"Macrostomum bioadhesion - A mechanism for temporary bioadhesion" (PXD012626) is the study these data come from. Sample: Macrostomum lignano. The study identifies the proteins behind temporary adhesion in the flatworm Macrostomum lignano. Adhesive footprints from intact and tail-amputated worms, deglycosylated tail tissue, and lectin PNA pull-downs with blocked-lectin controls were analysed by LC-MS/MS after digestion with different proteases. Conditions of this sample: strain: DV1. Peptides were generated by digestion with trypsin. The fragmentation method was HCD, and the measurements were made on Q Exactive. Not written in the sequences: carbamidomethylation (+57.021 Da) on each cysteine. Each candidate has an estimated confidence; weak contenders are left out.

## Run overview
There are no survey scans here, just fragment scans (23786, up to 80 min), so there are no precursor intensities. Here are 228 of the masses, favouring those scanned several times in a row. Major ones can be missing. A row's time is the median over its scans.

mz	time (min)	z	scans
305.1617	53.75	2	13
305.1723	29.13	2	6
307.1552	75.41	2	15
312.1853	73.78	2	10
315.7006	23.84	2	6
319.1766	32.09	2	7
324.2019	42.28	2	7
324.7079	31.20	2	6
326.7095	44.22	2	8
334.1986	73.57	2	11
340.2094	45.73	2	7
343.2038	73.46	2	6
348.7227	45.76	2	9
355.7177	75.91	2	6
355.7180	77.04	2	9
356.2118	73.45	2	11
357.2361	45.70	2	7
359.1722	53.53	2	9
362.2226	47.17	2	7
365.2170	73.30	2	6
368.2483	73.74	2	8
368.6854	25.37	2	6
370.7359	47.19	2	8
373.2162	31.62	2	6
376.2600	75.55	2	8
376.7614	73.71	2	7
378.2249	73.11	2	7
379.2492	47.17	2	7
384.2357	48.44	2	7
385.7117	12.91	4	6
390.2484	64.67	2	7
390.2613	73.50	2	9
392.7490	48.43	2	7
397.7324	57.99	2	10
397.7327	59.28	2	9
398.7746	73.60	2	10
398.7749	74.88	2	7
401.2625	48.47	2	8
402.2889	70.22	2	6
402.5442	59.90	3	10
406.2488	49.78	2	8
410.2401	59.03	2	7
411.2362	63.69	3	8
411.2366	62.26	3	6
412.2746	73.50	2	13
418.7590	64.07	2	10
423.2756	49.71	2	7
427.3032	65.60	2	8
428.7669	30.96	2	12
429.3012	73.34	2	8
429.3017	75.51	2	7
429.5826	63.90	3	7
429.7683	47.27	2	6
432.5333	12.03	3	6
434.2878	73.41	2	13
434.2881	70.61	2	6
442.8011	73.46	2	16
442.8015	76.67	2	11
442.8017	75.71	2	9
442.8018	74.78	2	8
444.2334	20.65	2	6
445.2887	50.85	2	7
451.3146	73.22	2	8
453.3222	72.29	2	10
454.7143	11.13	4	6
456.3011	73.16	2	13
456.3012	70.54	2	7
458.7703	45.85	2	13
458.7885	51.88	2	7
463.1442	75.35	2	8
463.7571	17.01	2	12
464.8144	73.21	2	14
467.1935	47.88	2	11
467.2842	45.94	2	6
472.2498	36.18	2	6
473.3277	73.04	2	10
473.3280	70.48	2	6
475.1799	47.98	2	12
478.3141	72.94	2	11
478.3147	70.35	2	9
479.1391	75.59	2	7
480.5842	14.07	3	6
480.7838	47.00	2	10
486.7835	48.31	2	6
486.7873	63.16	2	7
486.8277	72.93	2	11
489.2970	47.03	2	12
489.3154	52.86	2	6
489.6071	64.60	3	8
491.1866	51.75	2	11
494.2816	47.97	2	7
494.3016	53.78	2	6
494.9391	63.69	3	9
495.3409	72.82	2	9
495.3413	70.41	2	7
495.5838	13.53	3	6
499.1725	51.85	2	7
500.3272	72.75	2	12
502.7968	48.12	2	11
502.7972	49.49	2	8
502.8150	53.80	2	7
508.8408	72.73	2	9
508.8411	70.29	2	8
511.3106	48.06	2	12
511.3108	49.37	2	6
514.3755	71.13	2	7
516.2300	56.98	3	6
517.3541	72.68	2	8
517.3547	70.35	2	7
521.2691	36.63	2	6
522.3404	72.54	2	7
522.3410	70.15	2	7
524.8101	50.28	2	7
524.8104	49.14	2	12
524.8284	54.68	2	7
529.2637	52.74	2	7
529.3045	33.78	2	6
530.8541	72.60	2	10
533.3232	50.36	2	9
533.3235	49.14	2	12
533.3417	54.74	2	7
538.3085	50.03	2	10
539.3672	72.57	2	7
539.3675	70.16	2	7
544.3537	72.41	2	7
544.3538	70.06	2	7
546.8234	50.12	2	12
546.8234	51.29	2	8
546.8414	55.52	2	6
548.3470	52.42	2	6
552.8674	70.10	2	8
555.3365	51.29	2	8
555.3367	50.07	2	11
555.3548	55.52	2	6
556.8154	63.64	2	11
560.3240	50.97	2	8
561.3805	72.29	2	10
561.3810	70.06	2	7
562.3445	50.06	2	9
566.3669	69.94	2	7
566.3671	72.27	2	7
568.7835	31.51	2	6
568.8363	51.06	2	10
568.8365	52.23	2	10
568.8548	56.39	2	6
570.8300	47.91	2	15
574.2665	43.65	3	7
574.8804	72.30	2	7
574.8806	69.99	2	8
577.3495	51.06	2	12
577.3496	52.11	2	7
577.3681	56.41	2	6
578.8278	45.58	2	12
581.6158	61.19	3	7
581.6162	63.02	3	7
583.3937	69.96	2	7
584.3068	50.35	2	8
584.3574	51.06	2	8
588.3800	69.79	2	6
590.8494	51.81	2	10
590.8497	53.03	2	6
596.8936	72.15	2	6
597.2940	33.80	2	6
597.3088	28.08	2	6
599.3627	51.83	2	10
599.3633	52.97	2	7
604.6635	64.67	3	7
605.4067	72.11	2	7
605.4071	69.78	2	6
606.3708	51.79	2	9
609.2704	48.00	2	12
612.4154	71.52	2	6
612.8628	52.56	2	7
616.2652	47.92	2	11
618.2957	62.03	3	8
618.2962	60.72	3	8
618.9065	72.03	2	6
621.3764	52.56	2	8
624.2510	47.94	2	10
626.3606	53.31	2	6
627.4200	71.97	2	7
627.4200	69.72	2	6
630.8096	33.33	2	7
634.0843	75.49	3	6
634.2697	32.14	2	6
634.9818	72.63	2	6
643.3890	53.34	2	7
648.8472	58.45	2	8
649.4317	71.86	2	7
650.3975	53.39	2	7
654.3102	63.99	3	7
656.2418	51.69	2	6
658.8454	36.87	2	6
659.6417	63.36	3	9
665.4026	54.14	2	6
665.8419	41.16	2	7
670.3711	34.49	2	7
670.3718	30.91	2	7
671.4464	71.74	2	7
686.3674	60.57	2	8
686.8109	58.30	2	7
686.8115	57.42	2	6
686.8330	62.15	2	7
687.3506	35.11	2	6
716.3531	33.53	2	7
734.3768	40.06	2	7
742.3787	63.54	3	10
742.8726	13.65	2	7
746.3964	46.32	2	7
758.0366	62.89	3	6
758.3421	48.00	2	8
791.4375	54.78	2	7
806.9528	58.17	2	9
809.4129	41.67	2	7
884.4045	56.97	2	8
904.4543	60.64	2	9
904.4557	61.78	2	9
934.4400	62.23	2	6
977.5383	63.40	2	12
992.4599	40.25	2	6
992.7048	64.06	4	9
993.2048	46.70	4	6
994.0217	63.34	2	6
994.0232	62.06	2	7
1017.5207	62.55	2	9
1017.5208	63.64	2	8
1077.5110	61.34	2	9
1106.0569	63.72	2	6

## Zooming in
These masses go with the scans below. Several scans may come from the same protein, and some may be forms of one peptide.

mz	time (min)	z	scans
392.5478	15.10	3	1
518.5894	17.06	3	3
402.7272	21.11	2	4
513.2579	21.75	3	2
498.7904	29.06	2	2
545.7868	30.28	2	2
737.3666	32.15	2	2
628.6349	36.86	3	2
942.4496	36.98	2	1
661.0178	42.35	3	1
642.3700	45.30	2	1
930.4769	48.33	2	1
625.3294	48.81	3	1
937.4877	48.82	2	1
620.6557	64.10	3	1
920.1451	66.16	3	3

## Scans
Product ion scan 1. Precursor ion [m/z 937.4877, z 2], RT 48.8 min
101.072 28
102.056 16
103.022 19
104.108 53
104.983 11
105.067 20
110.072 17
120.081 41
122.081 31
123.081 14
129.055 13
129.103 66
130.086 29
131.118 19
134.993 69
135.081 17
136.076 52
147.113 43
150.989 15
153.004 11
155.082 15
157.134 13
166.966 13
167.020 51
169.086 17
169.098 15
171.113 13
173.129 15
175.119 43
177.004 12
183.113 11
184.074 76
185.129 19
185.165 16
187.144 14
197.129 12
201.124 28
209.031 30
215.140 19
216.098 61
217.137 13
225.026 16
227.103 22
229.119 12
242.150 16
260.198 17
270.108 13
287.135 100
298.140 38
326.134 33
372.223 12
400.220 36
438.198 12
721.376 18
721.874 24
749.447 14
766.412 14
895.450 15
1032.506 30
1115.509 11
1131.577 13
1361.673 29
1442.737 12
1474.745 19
Proposed sequence: SQALLTEVHEAANSYLK [0.99]
Protein: a variant or close relative of ATP synthase subunit d, mitochondrial (A0A1I8I4Q9)
What each peak is: 147.113 [y1], 260.198 [y2], 766.412 [y7], 895.450 [y8], 1032.506 [y9], 1131.577 [y10], 1361.673 [y12], 1474.745 [y13], 216.098 [b2], 287.135 [b3], 400.220 [b4], 129.103 [y1-H2O], 130.086 [y1-NH3], 270.108 [b3-NH3], 372.223 [a4], 101.072 [imm Q], 102.056 [imm E], 110.072 [imm H], 136.076 [imm Y]

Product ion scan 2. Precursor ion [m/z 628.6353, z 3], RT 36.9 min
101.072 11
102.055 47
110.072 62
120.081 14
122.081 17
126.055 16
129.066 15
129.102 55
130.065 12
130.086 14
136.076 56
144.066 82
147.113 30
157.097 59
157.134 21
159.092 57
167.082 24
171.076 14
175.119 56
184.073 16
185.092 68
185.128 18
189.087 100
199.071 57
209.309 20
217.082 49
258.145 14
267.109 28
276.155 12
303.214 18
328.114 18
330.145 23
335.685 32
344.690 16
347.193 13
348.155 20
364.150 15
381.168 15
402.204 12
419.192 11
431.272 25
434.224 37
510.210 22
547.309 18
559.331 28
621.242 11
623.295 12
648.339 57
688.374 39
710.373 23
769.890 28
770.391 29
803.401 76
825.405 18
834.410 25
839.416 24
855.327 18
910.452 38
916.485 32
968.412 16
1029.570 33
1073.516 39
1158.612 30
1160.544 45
Proposed sequence: DTEGWHELIDEQQKR [0.99]
Protein: ATP synthase subunit d, mitochondrial (A0A1I8I4Q9)
What each peak is: 175.119 [y1], 303.214 [y2], 431.272 [y3], 559.331 [y4], 688.374 [y5], 344.690 [y5++], 803.401 [y6], 402.204 [y6++], 916.485 [y7], 1029.570 [y8], 1158.612 [y9], 648.339 [y10++], 769.890 [y12++], 834.410 [y13++], 217.082 [b2], 855.327 [b7], 968.412 [b8], 335.685 [y5-H2O++], 825.405 [y13-H2O++], 199.071 [b2-H2O], 328.114 [b3-H2O], 189.087 [a2], 267.109 [HE internal], 381.168 [GWH internal], 510.210 [EGWH internal], 101.072 [imm Q], 102.055 [imm E], 110.072 [imm H], 159.092 [imm W], 770.391 [y12++ 13C]
Further peaks fit a co-eluting peptide: PSYAEYLSAEK (2+, m/z 629.30): 147.113 [y1], 185.092 [b2], 276.155 [y2], 347.193 [y3], 348.155 [b3], 419.192 [b4], 434.224 [y4], 547.309 [y5], 710.373 [y6], 839.416 [y7], 910.452 [y8], 1073.516 [y9], 1160.544 [y10]

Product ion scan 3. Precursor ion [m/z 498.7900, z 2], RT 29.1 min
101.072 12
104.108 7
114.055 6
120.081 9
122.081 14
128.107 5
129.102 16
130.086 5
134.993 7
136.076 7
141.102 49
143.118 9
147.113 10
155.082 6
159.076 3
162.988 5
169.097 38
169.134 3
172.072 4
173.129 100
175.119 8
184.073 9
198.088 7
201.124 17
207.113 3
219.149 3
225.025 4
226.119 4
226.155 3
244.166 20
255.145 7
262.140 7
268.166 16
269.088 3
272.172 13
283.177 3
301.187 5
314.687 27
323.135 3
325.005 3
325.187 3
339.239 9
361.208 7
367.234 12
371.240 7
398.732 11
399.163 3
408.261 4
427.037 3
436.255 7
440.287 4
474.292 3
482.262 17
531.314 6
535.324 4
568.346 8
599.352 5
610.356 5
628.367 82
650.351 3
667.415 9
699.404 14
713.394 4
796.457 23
Proposed sequence: TVPAPGLVDK [0.99]
Protein: ATP synthase subunit d, mitochondrial (A0A1I8I4Q9)
What each peak is: 147.113 [y1], 262.140 [y2], 361.208 [y3], 474.292 [y4], 531.314 [y5], 628.367 [y6], 314.687 [y6++], 699.404 [y7], 796.457 [y8], 398.732 [y8++], 201.124 [b2], 129.102 [y1-H2O], 130.086 [y1-NH3], 610.356 [y6-H2O], 173.129 [a2], 141.102 [PA-CO internal], 155.082 [PG internal], 169.097 [PA internal], 226.119 [APG internal], 268.166 [VPA internal], 367.234 [PGLV internal], 436.255 [PAPGL internal], 482.262 [PGLVD internal], 535.324 [PAPGLV internal]

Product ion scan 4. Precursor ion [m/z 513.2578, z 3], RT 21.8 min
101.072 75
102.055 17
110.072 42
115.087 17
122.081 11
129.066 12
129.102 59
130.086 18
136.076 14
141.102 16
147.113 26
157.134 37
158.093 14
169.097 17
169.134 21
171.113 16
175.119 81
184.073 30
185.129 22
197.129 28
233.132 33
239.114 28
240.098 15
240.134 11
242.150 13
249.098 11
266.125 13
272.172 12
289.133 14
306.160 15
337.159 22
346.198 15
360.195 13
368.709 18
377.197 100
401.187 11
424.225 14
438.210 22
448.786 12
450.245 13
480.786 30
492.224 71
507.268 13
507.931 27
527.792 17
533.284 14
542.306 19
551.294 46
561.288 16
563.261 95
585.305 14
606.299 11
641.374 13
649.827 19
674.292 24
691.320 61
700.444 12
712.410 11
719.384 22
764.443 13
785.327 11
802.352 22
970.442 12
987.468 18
Proposed sequence: LAQHTPAQQADAMR [0.99]
Protein: ATP synthase subunit d, mitochondrial (A0A1I8I4Q9)
What each peak is: 175.119 [y1], 306.160 [y2], 377.197 [y3], 492.224 [y4], 563.261 [y5], 691.320 [y6], 987.468 [y9], 185.129 [b2], 450.245 [b4], 551.294 [b5], 719.384 [b7], 360.195 [b7++], 424.225 [b8++], 158.093 [y1-NH3], 289.133 [y2-NH3], 674.292 [y6-NH3], 337.159 [y6-H2O++], 802.352 [y7-NH3], 401.187 [y7-H2O++], 970.442 [y9-NH3], 533.284 [b5-H2O], 157.134 [a2], 141.102 [PA-CO internal], 169.097 [PA internal], 239.114 [HT internal], 266.125 [QH internal], 438.210 [AQHT internal], 101.072 [imm Q], 110.072 [imm H]

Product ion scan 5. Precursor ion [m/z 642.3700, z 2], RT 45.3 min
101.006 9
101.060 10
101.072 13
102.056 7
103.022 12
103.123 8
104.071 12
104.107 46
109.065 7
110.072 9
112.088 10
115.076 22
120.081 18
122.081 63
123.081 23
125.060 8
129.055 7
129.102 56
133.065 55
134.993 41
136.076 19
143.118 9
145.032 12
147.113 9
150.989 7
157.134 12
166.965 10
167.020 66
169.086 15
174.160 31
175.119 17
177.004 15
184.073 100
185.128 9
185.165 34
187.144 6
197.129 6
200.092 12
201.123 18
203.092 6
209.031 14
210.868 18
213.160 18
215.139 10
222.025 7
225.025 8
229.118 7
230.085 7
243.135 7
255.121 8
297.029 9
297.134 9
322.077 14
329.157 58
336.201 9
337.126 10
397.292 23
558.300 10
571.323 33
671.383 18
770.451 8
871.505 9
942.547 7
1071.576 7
Proposed sequence: VLEATVIATGPGR [0.90]
Protein: 10 kDa heat shock protein, mitochondrial (BOX15_Mlig015427g1, A0A267F8P0)
What each peak is: 175.119 [y1], 558.300 [y6], 671.383 [y7], 336.201 [y7++], 770.451 [y8], 871.505 [y9], 942.547 [y10], 1071.576 [y11], 213.160 [b2], 185.165 [a2], 102.056 [imm E], 112.088 [imm R-NH3]

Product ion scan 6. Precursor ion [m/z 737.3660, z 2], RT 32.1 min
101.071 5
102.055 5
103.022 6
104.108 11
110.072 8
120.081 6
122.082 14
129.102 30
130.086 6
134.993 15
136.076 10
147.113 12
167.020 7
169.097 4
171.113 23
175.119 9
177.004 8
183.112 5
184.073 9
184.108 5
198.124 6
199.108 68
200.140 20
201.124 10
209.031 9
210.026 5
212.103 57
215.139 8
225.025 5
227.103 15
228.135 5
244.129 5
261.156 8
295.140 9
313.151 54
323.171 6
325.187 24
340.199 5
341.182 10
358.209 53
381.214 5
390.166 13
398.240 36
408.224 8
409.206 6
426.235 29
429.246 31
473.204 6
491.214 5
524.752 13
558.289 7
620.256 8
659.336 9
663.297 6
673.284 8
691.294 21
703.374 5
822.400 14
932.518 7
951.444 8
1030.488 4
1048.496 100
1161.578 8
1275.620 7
Proposed sequence: TPNLPEYTEAPNK [0.99]
Protein: ATP synthase subunit d, mitochondrial (A0A1I8I4Q9)
What each peak is: 147.113 [y1], 261.156 [y2], 358.209 [y3], 429.246 [y4], 558.289 [y5], 659.336 [y6], 822.400 [y7], 951.444 [y8], 1048.496 [y9], 524.752 [y9++], 1161.578 [y10], 1275.620 [y11], 199.108 [b2], 313.151 [b3], 426.235 [b4], 129.102 [y1-H2O], 130.086 [y1-NH3], 244.129 [y2-NH3], 340.199 [y3-H2O], 341.182 [y3-NH3], 1030.488 [y9-H2O], 295.140 [b3-H2O], 408.224 [b4-H2O], 409.206 [b4-NH3], 171.113 [a2], 398.240 [a4], 169.097 [AP internal], 184.108 [PN-CO internal], 200.140 [NL-CO internal], 212.103 [PN internal], 227.103 [PE internal], 228.135 [NL internal], 325.187 [PNL internal], 390.166 [PEY internal], 491.214 [PEYT internal], 620.256 [PEYTE internal], 691.294 [PEYTEA internal], 102.055 [imm E], 136.076 [imm Y]

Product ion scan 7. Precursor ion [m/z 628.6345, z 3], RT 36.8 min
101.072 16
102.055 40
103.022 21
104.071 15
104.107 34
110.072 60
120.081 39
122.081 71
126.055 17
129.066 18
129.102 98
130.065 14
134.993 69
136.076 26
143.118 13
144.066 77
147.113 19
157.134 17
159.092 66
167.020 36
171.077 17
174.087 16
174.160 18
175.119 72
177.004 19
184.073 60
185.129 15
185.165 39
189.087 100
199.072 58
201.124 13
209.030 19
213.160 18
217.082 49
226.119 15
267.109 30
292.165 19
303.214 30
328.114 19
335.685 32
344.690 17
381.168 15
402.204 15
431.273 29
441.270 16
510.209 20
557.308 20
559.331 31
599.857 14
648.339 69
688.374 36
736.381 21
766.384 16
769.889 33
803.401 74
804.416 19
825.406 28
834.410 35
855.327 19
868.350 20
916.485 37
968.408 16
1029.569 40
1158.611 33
The same precursor as scan 2 and at about the same time. The peaks in common include that scan's y6, y6++, y7, y8, y9, y10++, y12++ and y13++.
Proposed sequence: DTEGWHELIDEQQKR [0.99]
Protein: ATP synthase subunit d, mitochondrial (A0A1I8I4Q9)
What each peak is: 175.119 [y1], 303.214 [y2], 431.273 [y3], 559.331 [y4], 688.374 [y5], 344.690 [y5++], 803.401 [y6], 402.204 [y6++], 916.485 [y7], 1029.569 [y8], 1158.611 [y9], 648.339 [y10++], 769.889 [y12++], 834.410 [y13++], 217.082 [b2], 855.327 [b7], 968.408 [b8], 335.685 [y5-H2O++], 825.406 [y13-H2O++], 199.072 [b2-H2O], 328.114 [b3-H2O], 189.087 [a2], 267.109 [HE internal], 381.168 [GWH internal], 510.209 [EGWH internal], 101.072 [imm Q], 102.055 [imm E], 110.072 [imm H], 159.092 [imm W]

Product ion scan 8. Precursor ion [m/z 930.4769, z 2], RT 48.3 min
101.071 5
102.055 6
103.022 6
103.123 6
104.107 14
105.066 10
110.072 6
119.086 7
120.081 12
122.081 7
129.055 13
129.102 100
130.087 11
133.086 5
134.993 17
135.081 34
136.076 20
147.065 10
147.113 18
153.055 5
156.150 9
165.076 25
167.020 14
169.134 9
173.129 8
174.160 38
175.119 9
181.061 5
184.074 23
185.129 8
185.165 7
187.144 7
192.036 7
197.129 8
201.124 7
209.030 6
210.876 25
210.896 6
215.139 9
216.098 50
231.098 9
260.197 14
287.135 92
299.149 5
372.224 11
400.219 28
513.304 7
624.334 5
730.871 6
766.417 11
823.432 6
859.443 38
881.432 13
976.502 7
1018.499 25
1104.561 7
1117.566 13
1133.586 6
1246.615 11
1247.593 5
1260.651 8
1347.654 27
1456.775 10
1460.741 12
Proposed sequence: SQALLTEVHDAANSYLK [0.99]
Protein: ATP synthase subunit d, mitochondrial (A0A1I8I4Q9)
What each peak is: 147.113 [y1], 260.197 [y2], 624.334 [y5], 766.417 [y7], 881.432 [y8], 1018.499 [y9], 1117.566 [y10], 1246.615 [y11], 1347.654 [y12], 1460.741 [y13], 730.871 [y13++], 216.098 [b2], 287.135 [b3], 400.219 [b4], 513.304 [b5], 129.102 [y1-H2O], 130.087 [y1-NH3], 372.224 [a4], 101.071 [imm Q], 102.055 [imm E], 110.072 [imm H], 136.076 [imm Y]

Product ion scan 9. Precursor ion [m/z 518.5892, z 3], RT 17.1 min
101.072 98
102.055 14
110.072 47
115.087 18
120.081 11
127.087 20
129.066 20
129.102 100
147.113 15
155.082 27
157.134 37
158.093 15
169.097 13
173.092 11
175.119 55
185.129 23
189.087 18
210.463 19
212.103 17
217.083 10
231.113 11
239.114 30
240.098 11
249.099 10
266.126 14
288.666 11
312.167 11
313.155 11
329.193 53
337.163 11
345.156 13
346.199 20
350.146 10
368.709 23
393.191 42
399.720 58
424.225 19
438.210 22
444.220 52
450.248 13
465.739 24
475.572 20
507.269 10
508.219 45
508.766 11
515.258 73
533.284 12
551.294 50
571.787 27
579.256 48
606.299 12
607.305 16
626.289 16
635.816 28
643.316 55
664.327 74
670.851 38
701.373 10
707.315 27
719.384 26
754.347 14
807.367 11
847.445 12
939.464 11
Against scan 4, this peptide measures about 15.99 Da heavier. Shared peaks include that scan's b2, b4, b5, b7, b8++ and y1. Shifted by that mass: scan 4's y3 to 393.191, y4 to 508.219, y5 to 579.256, y6 to 707.315.
Proposed sequence: LAQHTPAQQADAM[Oxidation]R [0.99]
Protein: ATP synthase subunit d, mitochondrial (A0A1I8I4Q9)
What each peak is: 175.119 [y1], 393.191 [y3], 508.219 [y4], 579.256 [y5], 707.315 [y6], 185.129 [b2], 450.248 [b4], 551.294 [b5], 719.384 [b7], 847.445 [b8], 424.225 [b8++], 158.093 [y1-NH3], 329.193 [y3-CH4SO], 444.220 [y4-CH4SO], 643.316 [y6-CH4SO], 345.156 [y6-H2O++], 939.464 [y9-CH4SO], 533.284 [b5-H2O], 701.373 [b7-H2O], 515.258 [b10-NH3++], 157.134 [a2], 337.163 [AQH internal], 438.210 [AQHT internal], 101.072 [imm Q], 110.072 [imm H]

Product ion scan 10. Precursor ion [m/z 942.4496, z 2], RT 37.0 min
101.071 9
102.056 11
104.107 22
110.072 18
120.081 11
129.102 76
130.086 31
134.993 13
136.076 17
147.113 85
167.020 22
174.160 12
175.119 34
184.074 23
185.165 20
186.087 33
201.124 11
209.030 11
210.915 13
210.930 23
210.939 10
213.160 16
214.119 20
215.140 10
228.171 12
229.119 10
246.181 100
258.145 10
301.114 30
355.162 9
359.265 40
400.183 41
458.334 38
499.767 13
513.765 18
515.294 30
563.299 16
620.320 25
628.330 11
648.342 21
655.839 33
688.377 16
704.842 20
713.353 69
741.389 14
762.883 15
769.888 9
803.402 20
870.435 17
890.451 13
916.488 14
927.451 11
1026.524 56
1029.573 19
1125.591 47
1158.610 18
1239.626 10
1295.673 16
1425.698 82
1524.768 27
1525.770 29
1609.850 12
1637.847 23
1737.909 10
The same neutral mass as scan 2, in a different charge state and at about the same time. Recurring here: scan 2's y1, y5, y6, y7, y8, y9, y10++ and y12++.
Proposed sequence: DTEGWHELIDEQQKR [0.90]
Protein: ATP synthase subunit d, mitochondrial (A0A1I8I4Q9)
What each peak is: 175.119 [y1], 688.377 [y5], 803.402 [y6], 916.488 [y7], 1029.573 [y8], 515.294 [y8++], 1158.610 [y9], 1295.673 [y10], 648.342 [y10++], 741.389 [y11++], 769.888 [y12++], 101.071 [imm Q], 102.056 [imm E], 110.072 [imm H]
Further peaks fit a co-eluting peptide: SGLTRPEEGVVNADVIVK (2+, m/z 942.02): 147.113 [y1], 246.181 [y2], 258.145 [b3], 359.265 [y3], 458.334 [y4], 870.435 [b8], 927.451 [b9], 1026.524 [b10], 1125.591 [b11], 1425.698 [b14], 1524.768 [b15], 1637.847 [b16]

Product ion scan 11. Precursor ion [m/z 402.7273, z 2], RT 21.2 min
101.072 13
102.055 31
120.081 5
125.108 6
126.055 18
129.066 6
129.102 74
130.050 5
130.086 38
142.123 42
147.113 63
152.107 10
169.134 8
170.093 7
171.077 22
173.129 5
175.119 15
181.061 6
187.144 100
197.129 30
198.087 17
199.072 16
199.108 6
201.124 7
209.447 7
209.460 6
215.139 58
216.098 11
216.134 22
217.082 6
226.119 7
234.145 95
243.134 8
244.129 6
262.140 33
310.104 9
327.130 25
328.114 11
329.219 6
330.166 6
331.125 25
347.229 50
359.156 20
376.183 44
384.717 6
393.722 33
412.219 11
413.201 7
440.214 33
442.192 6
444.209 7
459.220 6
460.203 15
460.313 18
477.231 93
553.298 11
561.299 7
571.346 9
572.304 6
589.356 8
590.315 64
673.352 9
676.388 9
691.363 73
Proposed sequence: QSEILSK [0.99]
Protein: ATP synthase subunit d, mitochondrial (A0A1I8I4Q9)
What each peak is: 147.113 [y1], 234.145 [y2], 347.229 [y3], 460.313 [y4], 589.356 [y5], 676.388 [y6], 216.098 [b2], 129.102 [y1-H2O], 130.086 [y1-NH3], 216.134 [y2-H2O], 329.219 [y3-H2O], 571.346 [y5-H2O], 198.087 [b2-H2O], 199.072 [b2-NH3], 327.130 [b3-H2O], 328.114 [b3-NH3], 440.214 [b4-H2O], 553.298 [b5-H2O], 101.072 [a1], 393.722 [p-H2O++], 330.166 [SEI internal], 102.055 [imm E]

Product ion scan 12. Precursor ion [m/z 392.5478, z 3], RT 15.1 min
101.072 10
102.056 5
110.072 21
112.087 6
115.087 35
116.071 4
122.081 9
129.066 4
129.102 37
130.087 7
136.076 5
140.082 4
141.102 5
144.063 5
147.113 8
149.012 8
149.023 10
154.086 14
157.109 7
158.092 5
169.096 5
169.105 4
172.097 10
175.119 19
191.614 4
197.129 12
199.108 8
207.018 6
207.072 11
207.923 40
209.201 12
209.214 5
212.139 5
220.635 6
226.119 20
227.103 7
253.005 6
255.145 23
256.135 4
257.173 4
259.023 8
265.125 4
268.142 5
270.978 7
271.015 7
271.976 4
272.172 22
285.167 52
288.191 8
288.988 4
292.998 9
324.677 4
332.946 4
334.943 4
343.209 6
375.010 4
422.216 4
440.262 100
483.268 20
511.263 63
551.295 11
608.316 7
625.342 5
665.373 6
Proposed sequence: RQPEPQPAPR [0.99]
Protein: Cation-transporting ATPase (A0A1I8GDC5)
What each peak is: 175.119 [y1], 272.172 [y2], 343.209 [y3], 440.262 [y4], 220.635 [y4++], 665.373 [y6], 285.167 [b2], 191.614 [b3++], 511.263 [b4], 256.135 [b4++], 608.316 [b5], 157.109 [y1-H2O], 158.092 [y1-NH3], 255.145 [y2-NH3], 551.295 [y5-NH3], 324.677 [y6-NH3++], 268.142 [b2-NH3], 257.173 [a2], 483.268 [a4], 141.102 [PA-CO internal], 169.096 [PA internal], 199.108 [PE-CO internal], 226.119 [QP internal], 227.103 [PE internal], 101.072 [imm Q], 102.056 [imm E], 112.087 [imm R-NH3]

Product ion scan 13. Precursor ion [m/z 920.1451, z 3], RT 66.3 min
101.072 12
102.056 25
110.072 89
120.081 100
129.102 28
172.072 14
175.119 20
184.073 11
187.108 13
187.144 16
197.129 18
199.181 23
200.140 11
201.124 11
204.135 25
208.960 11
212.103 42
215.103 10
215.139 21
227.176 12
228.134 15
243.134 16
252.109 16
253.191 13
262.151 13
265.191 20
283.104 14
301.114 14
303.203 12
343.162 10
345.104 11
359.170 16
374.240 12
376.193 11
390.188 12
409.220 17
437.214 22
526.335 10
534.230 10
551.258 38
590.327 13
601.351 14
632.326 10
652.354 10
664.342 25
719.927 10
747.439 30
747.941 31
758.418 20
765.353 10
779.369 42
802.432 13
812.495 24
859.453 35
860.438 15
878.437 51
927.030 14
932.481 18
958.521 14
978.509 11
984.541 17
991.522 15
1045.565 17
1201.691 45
Proposed sequence: no reliable match

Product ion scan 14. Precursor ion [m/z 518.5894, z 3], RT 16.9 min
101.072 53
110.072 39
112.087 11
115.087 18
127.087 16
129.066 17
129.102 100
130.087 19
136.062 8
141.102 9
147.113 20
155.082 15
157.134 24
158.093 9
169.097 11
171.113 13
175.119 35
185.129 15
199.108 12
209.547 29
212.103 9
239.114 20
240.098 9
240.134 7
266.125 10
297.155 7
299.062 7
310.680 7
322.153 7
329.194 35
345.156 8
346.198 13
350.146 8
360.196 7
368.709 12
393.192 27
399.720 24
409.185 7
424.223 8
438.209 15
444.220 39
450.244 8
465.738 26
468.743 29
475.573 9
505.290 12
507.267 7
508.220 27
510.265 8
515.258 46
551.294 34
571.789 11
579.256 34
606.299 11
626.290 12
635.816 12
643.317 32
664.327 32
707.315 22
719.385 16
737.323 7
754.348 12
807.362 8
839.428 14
Same precursor as scan 9 and at about the same time. The peaks in common include that scan's b5, b7, b8++, y1, y3, y4, y5 and y6.
Proposed sequence: LAQHTPAQQADAM[Oxidation]R [0.99]
Protein: ATP synthase subunit d, mitochondrial (A0A1I8I4Q9)
What each peak is: 175.119 [y1], 322.153 [y2], 393.192 [y3], 508.220 [y4], 579.256 [y5], 707.315 [y6], 185.129 [b2], 450.244 [b4], 551.294 [b5], 719.385 [b7], 360.196 [b7++], 424.223 [b8++], 158.093 [y1-NH3], 329.194 [y3-CH4SO], 444.220 [y4-CH4SO], 643.317 [y6-CH4SO], 345.156 [y6-H2O++], 409.185 [y7-H2O++], 515.258 [b10-NH3++], 157.134 [a2], 297.155 [PAQ internal], 438.209 [AQHT internal], 101.072 [imm Q], 110.072 [imm H], 112.087 [imm R-NH3]

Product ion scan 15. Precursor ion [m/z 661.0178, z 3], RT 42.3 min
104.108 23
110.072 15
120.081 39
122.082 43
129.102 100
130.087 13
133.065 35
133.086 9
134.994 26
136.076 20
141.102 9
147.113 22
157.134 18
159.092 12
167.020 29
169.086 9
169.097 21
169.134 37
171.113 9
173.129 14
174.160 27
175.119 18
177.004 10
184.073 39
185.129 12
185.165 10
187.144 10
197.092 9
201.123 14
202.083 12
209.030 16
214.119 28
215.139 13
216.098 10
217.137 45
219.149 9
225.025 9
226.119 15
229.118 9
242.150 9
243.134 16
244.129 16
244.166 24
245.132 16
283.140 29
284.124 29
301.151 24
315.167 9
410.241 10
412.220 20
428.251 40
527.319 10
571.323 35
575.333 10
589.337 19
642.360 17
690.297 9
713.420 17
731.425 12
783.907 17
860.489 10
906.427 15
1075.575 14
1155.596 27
Proposed sequence: VNSLPADKPAIDWAHFAK via the M+1 peak [0.90]
Protein: a variant or close relative of ATP synthase subunit d, mitochondrial (A0A1I8I4Q9)
What each peak is: 147.113 [y1], 1155.596 [y10], 783.907 [y14++], 214.119 [b2], 301.151 [b3], 129.102 [y1-H2O], 130.087 [y1-NH3], 201.123 [y2-NH3], 197.092 [b2-NH3], 283.140 [b3-H2O], 284.124 [b3-NH3], 315.167 [NSL internal], 412.220 [NSLP internal], 110.072 [imm H], 120.081 [imm F], 159.092 [imm W]

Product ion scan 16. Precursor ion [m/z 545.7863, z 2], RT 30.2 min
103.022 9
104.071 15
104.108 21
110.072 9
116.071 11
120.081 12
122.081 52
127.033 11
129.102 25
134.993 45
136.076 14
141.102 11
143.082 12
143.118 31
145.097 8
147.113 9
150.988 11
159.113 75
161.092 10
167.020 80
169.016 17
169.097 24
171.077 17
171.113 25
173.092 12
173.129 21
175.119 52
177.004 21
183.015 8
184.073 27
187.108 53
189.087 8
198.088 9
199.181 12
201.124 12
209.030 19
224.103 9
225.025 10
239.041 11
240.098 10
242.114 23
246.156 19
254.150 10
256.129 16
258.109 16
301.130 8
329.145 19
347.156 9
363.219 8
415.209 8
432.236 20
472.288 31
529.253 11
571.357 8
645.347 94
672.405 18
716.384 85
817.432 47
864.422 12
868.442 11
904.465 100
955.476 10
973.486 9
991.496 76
Proposed sequence: VSSTAVNWAR [0.99]
Protein: ATP synthase subunit d, mitochondrial (A0A1I8I4Q9)
What each peak is: 175.119 [y1], 246.156 [y2], 432.236 [y3], 645.347 [y5], 716.384 [y6], 817.432 [y7], 904.465 [y8], 991.496 [y9], 187.108 [b2], 415.209 [y3-NH3], 529.253 [y4-NH3], 973.486 [y9-H2O], 169.097 [b2-H2O], 256.129 [b3-H2O], 159.113 [a2], 143.118 [AV-CO internal], 145.097 [TA-CO internal], 161.092 [ST-CO internal], 171.077 [ST-H2O internal], 171.113 [AV internal], 173.092 [TA internal], 189.087 [ST internal], 301.130 [NW internal], 347.156 [SSTA internal]

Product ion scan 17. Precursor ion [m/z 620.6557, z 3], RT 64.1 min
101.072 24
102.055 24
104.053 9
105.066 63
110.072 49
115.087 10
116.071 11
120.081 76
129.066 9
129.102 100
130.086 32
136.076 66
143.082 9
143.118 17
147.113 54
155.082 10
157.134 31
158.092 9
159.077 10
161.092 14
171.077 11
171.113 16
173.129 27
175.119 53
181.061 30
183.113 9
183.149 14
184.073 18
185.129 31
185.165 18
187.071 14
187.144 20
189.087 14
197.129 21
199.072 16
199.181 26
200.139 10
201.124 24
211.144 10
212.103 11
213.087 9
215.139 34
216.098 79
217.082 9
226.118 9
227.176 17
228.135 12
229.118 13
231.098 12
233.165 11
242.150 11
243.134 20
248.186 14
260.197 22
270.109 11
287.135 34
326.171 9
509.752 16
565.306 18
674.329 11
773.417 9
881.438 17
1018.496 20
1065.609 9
Same neutral mass as scan 8, in a different charge state, but 16 min later. Shared peaks include scan 8's b2, b3, y1, y2, y8 and y9.
Proposed sequence: SQALLTEVHDAANSYLK [0.90]
Protein: ATP synthase subunit d, mitochondrial (A0A1I8I4Q9)
What each peak is: 147.113 [y1], 260.197 [y2], 881.438 [y8], 1018.496 [y9], 509.752 [y9++], 674.329 [y12++], 216.098 [b2], 287.135 [b3], 129.102 [y1-H2O], 130.086 [y1-NH3], 199.072 [b2-NH3], 270.109 [b3-NH3], 101.072 [imm Q], 102.055 [imm E], 110.072 [imm H], 136.076 [imm Y]

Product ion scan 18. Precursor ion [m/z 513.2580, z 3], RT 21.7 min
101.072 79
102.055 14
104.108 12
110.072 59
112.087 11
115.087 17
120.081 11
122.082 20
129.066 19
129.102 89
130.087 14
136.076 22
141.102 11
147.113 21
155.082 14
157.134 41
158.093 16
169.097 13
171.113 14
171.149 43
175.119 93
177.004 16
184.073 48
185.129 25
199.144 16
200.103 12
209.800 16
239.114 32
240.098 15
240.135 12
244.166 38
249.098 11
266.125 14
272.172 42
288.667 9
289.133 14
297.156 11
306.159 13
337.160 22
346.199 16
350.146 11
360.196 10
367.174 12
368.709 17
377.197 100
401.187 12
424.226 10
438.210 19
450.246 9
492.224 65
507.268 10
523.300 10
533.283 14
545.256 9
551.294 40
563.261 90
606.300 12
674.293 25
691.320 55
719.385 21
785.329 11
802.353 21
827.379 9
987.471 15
The same precursor as scan 4 and at about the same time. The peaks in common include scan 4's b8++, y1, y2, y3, y4, y5, y6 and y9.
Proposed sequence: LAQHTPAQQADAMR [0.99]
Protein: ATP synthase subunit d, mitochondrial (A0A1I8I4Q9)
What each peak is: 175.119 [y1], 306.159 [y2], 377.197 [y3], 492.224 [y4], 563.261 [y5], 691.320 [y6], 987.471 [y9], 185.129 [b2], 450.246 [b4], 551.294 [b5], 719.385 [b7], 360.196 [b7++], 424.226 [b8++], 158.093 [y1-NH3], 289.133 [y2-NH3], 545.256 [y5-H2O], 674.293 [y6-NH3], 337.160 [y6-H2O++], 802.353 [y7-NH3], 401.187 [y7-H2O++], 533.283 [b5-H2O], 157.134 [a2], 523.300 [a5], 141.102 [PA-CO internal], 169.097 [PA internal], 200.103 [AQ internal], 239.114 [HT internal], 266.125 [QH internal], 297.156 [PAQ internal], 367.174 [QHT internal], 438.210 [AQHT internal], 101.072 [imm Q], 110.072 [imm H], 112.087 [imm R-NH3]

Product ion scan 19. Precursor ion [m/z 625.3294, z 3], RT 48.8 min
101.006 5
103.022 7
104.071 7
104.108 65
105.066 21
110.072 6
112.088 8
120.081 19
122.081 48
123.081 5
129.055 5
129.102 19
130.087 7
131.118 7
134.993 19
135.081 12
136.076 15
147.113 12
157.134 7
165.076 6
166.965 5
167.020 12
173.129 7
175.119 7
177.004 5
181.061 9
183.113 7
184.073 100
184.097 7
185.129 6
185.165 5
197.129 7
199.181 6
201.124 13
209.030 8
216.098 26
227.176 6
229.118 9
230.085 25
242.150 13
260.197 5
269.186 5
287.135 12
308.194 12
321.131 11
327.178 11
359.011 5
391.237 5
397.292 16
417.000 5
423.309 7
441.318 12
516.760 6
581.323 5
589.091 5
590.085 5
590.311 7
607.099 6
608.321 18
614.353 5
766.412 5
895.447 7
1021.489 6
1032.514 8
Same neutral mass as scan 1, at another charge and at about the same time. Shared peaks include that scan's b2, b3, y1, y2, y7, y8 and y9.
Proposed sequence: SQALLTEVHEAANSYLK [0.99]
Protein: a variant or close relative of ATP synthase subunit d, mitochondrial (A0A1I8I4Q9)
What each peak is: 147.113 [y1], 260.197 [y2], 766.412 [y7], 895.447 [y8], 1032.514 [y9], 516.760 [y9++], 216.098 [b2], 287.135 [b3], 614.353 [b6], 129.102 [y1-H2O], 130.087 [y1-NH3], 110.072 [imm H], 136.076 [imm Y]

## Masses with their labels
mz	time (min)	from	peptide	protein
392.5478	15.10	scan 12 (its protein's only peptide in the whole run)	RQPEPQPAPR	Cation-transporting ATPase (A0A1I8GDC5) (rests on one peptide)
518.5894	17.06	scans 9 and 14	LAQHTPAQQADAM[Oxidation]R	ATP synthase subunit d, mitochondrial (A0A1I8I4Q9)
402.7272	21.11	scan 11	QSEILSK	ATP synthase subunit d, mitochondrial (A0A1I8I4Q9)
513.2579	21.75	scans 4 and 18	LAQHTPAQQADAMR	ATP synthase subunit d, mitochondrial (A0A1I8I4Q9)
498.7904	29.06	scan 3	TVPAPGLVDK	ATP synthase subunit d, mitochondrial (A0A1I8I4Q9)
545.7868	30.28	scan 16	VSSTAVNWAR	ATP synthase subunit d, mitochondrial (A0A1I8I4Q9)
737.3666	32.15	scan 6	TPNLPEYTEAPNK	ATP synthase subunit d, mitochondrial (A0A1I8I4Q9)
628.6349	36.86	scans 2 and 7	DTEGWHELIDEQQKR	ATP synthase subunit d, mitochondrial (A0A1I8I4Q9)
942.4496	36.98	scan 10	DTEGWHELIDEQQKR	ATP synthase subunit d, mitochondrial (A0A1I8I4Q9)
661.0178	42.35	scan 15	VNSLPADKPAIDWAHFAK via the M+1 peak	a variant or close relative of ATP synthase subunit d, mitochondrial (A0A1I8I4Q9)
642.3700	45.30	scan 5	VLEATVIATGPGR	10 kDa heat shock protein, mitochondrial (A0A267F8P0)
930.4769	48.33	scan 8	SQALLTEVHDAANSYLK	ATP synthase subunit d, mitochondrial (A0A1I8I4Q9)
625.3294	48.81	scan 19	SQALLTEVHEAANSYLK	a variant or close relative of ATP synthase subunit d, mitochondrial (A0A1I8I4Q9)
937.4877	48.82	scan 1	SQALLTEVHEAANSYLK	a variant or close relative of ATP synthase subunit d, mitochondrial (A0A1I8I4Q9)
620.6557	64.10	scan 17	SQALLTEVHDAANSYLK	ATP synthase subunit d, mitochondrial (A0A1I8I4Q9)
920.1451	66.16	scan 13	unknown	-

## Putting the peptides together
- Scans 1, 2, 3, 4, 6, 7, 8, 9, 10, 11, 14, 15, 16, 17, 18 and 19: 9 peptides of ATP synthase subunit d, mitochondrial (A0A1I8I4Q9) or of its close relatives.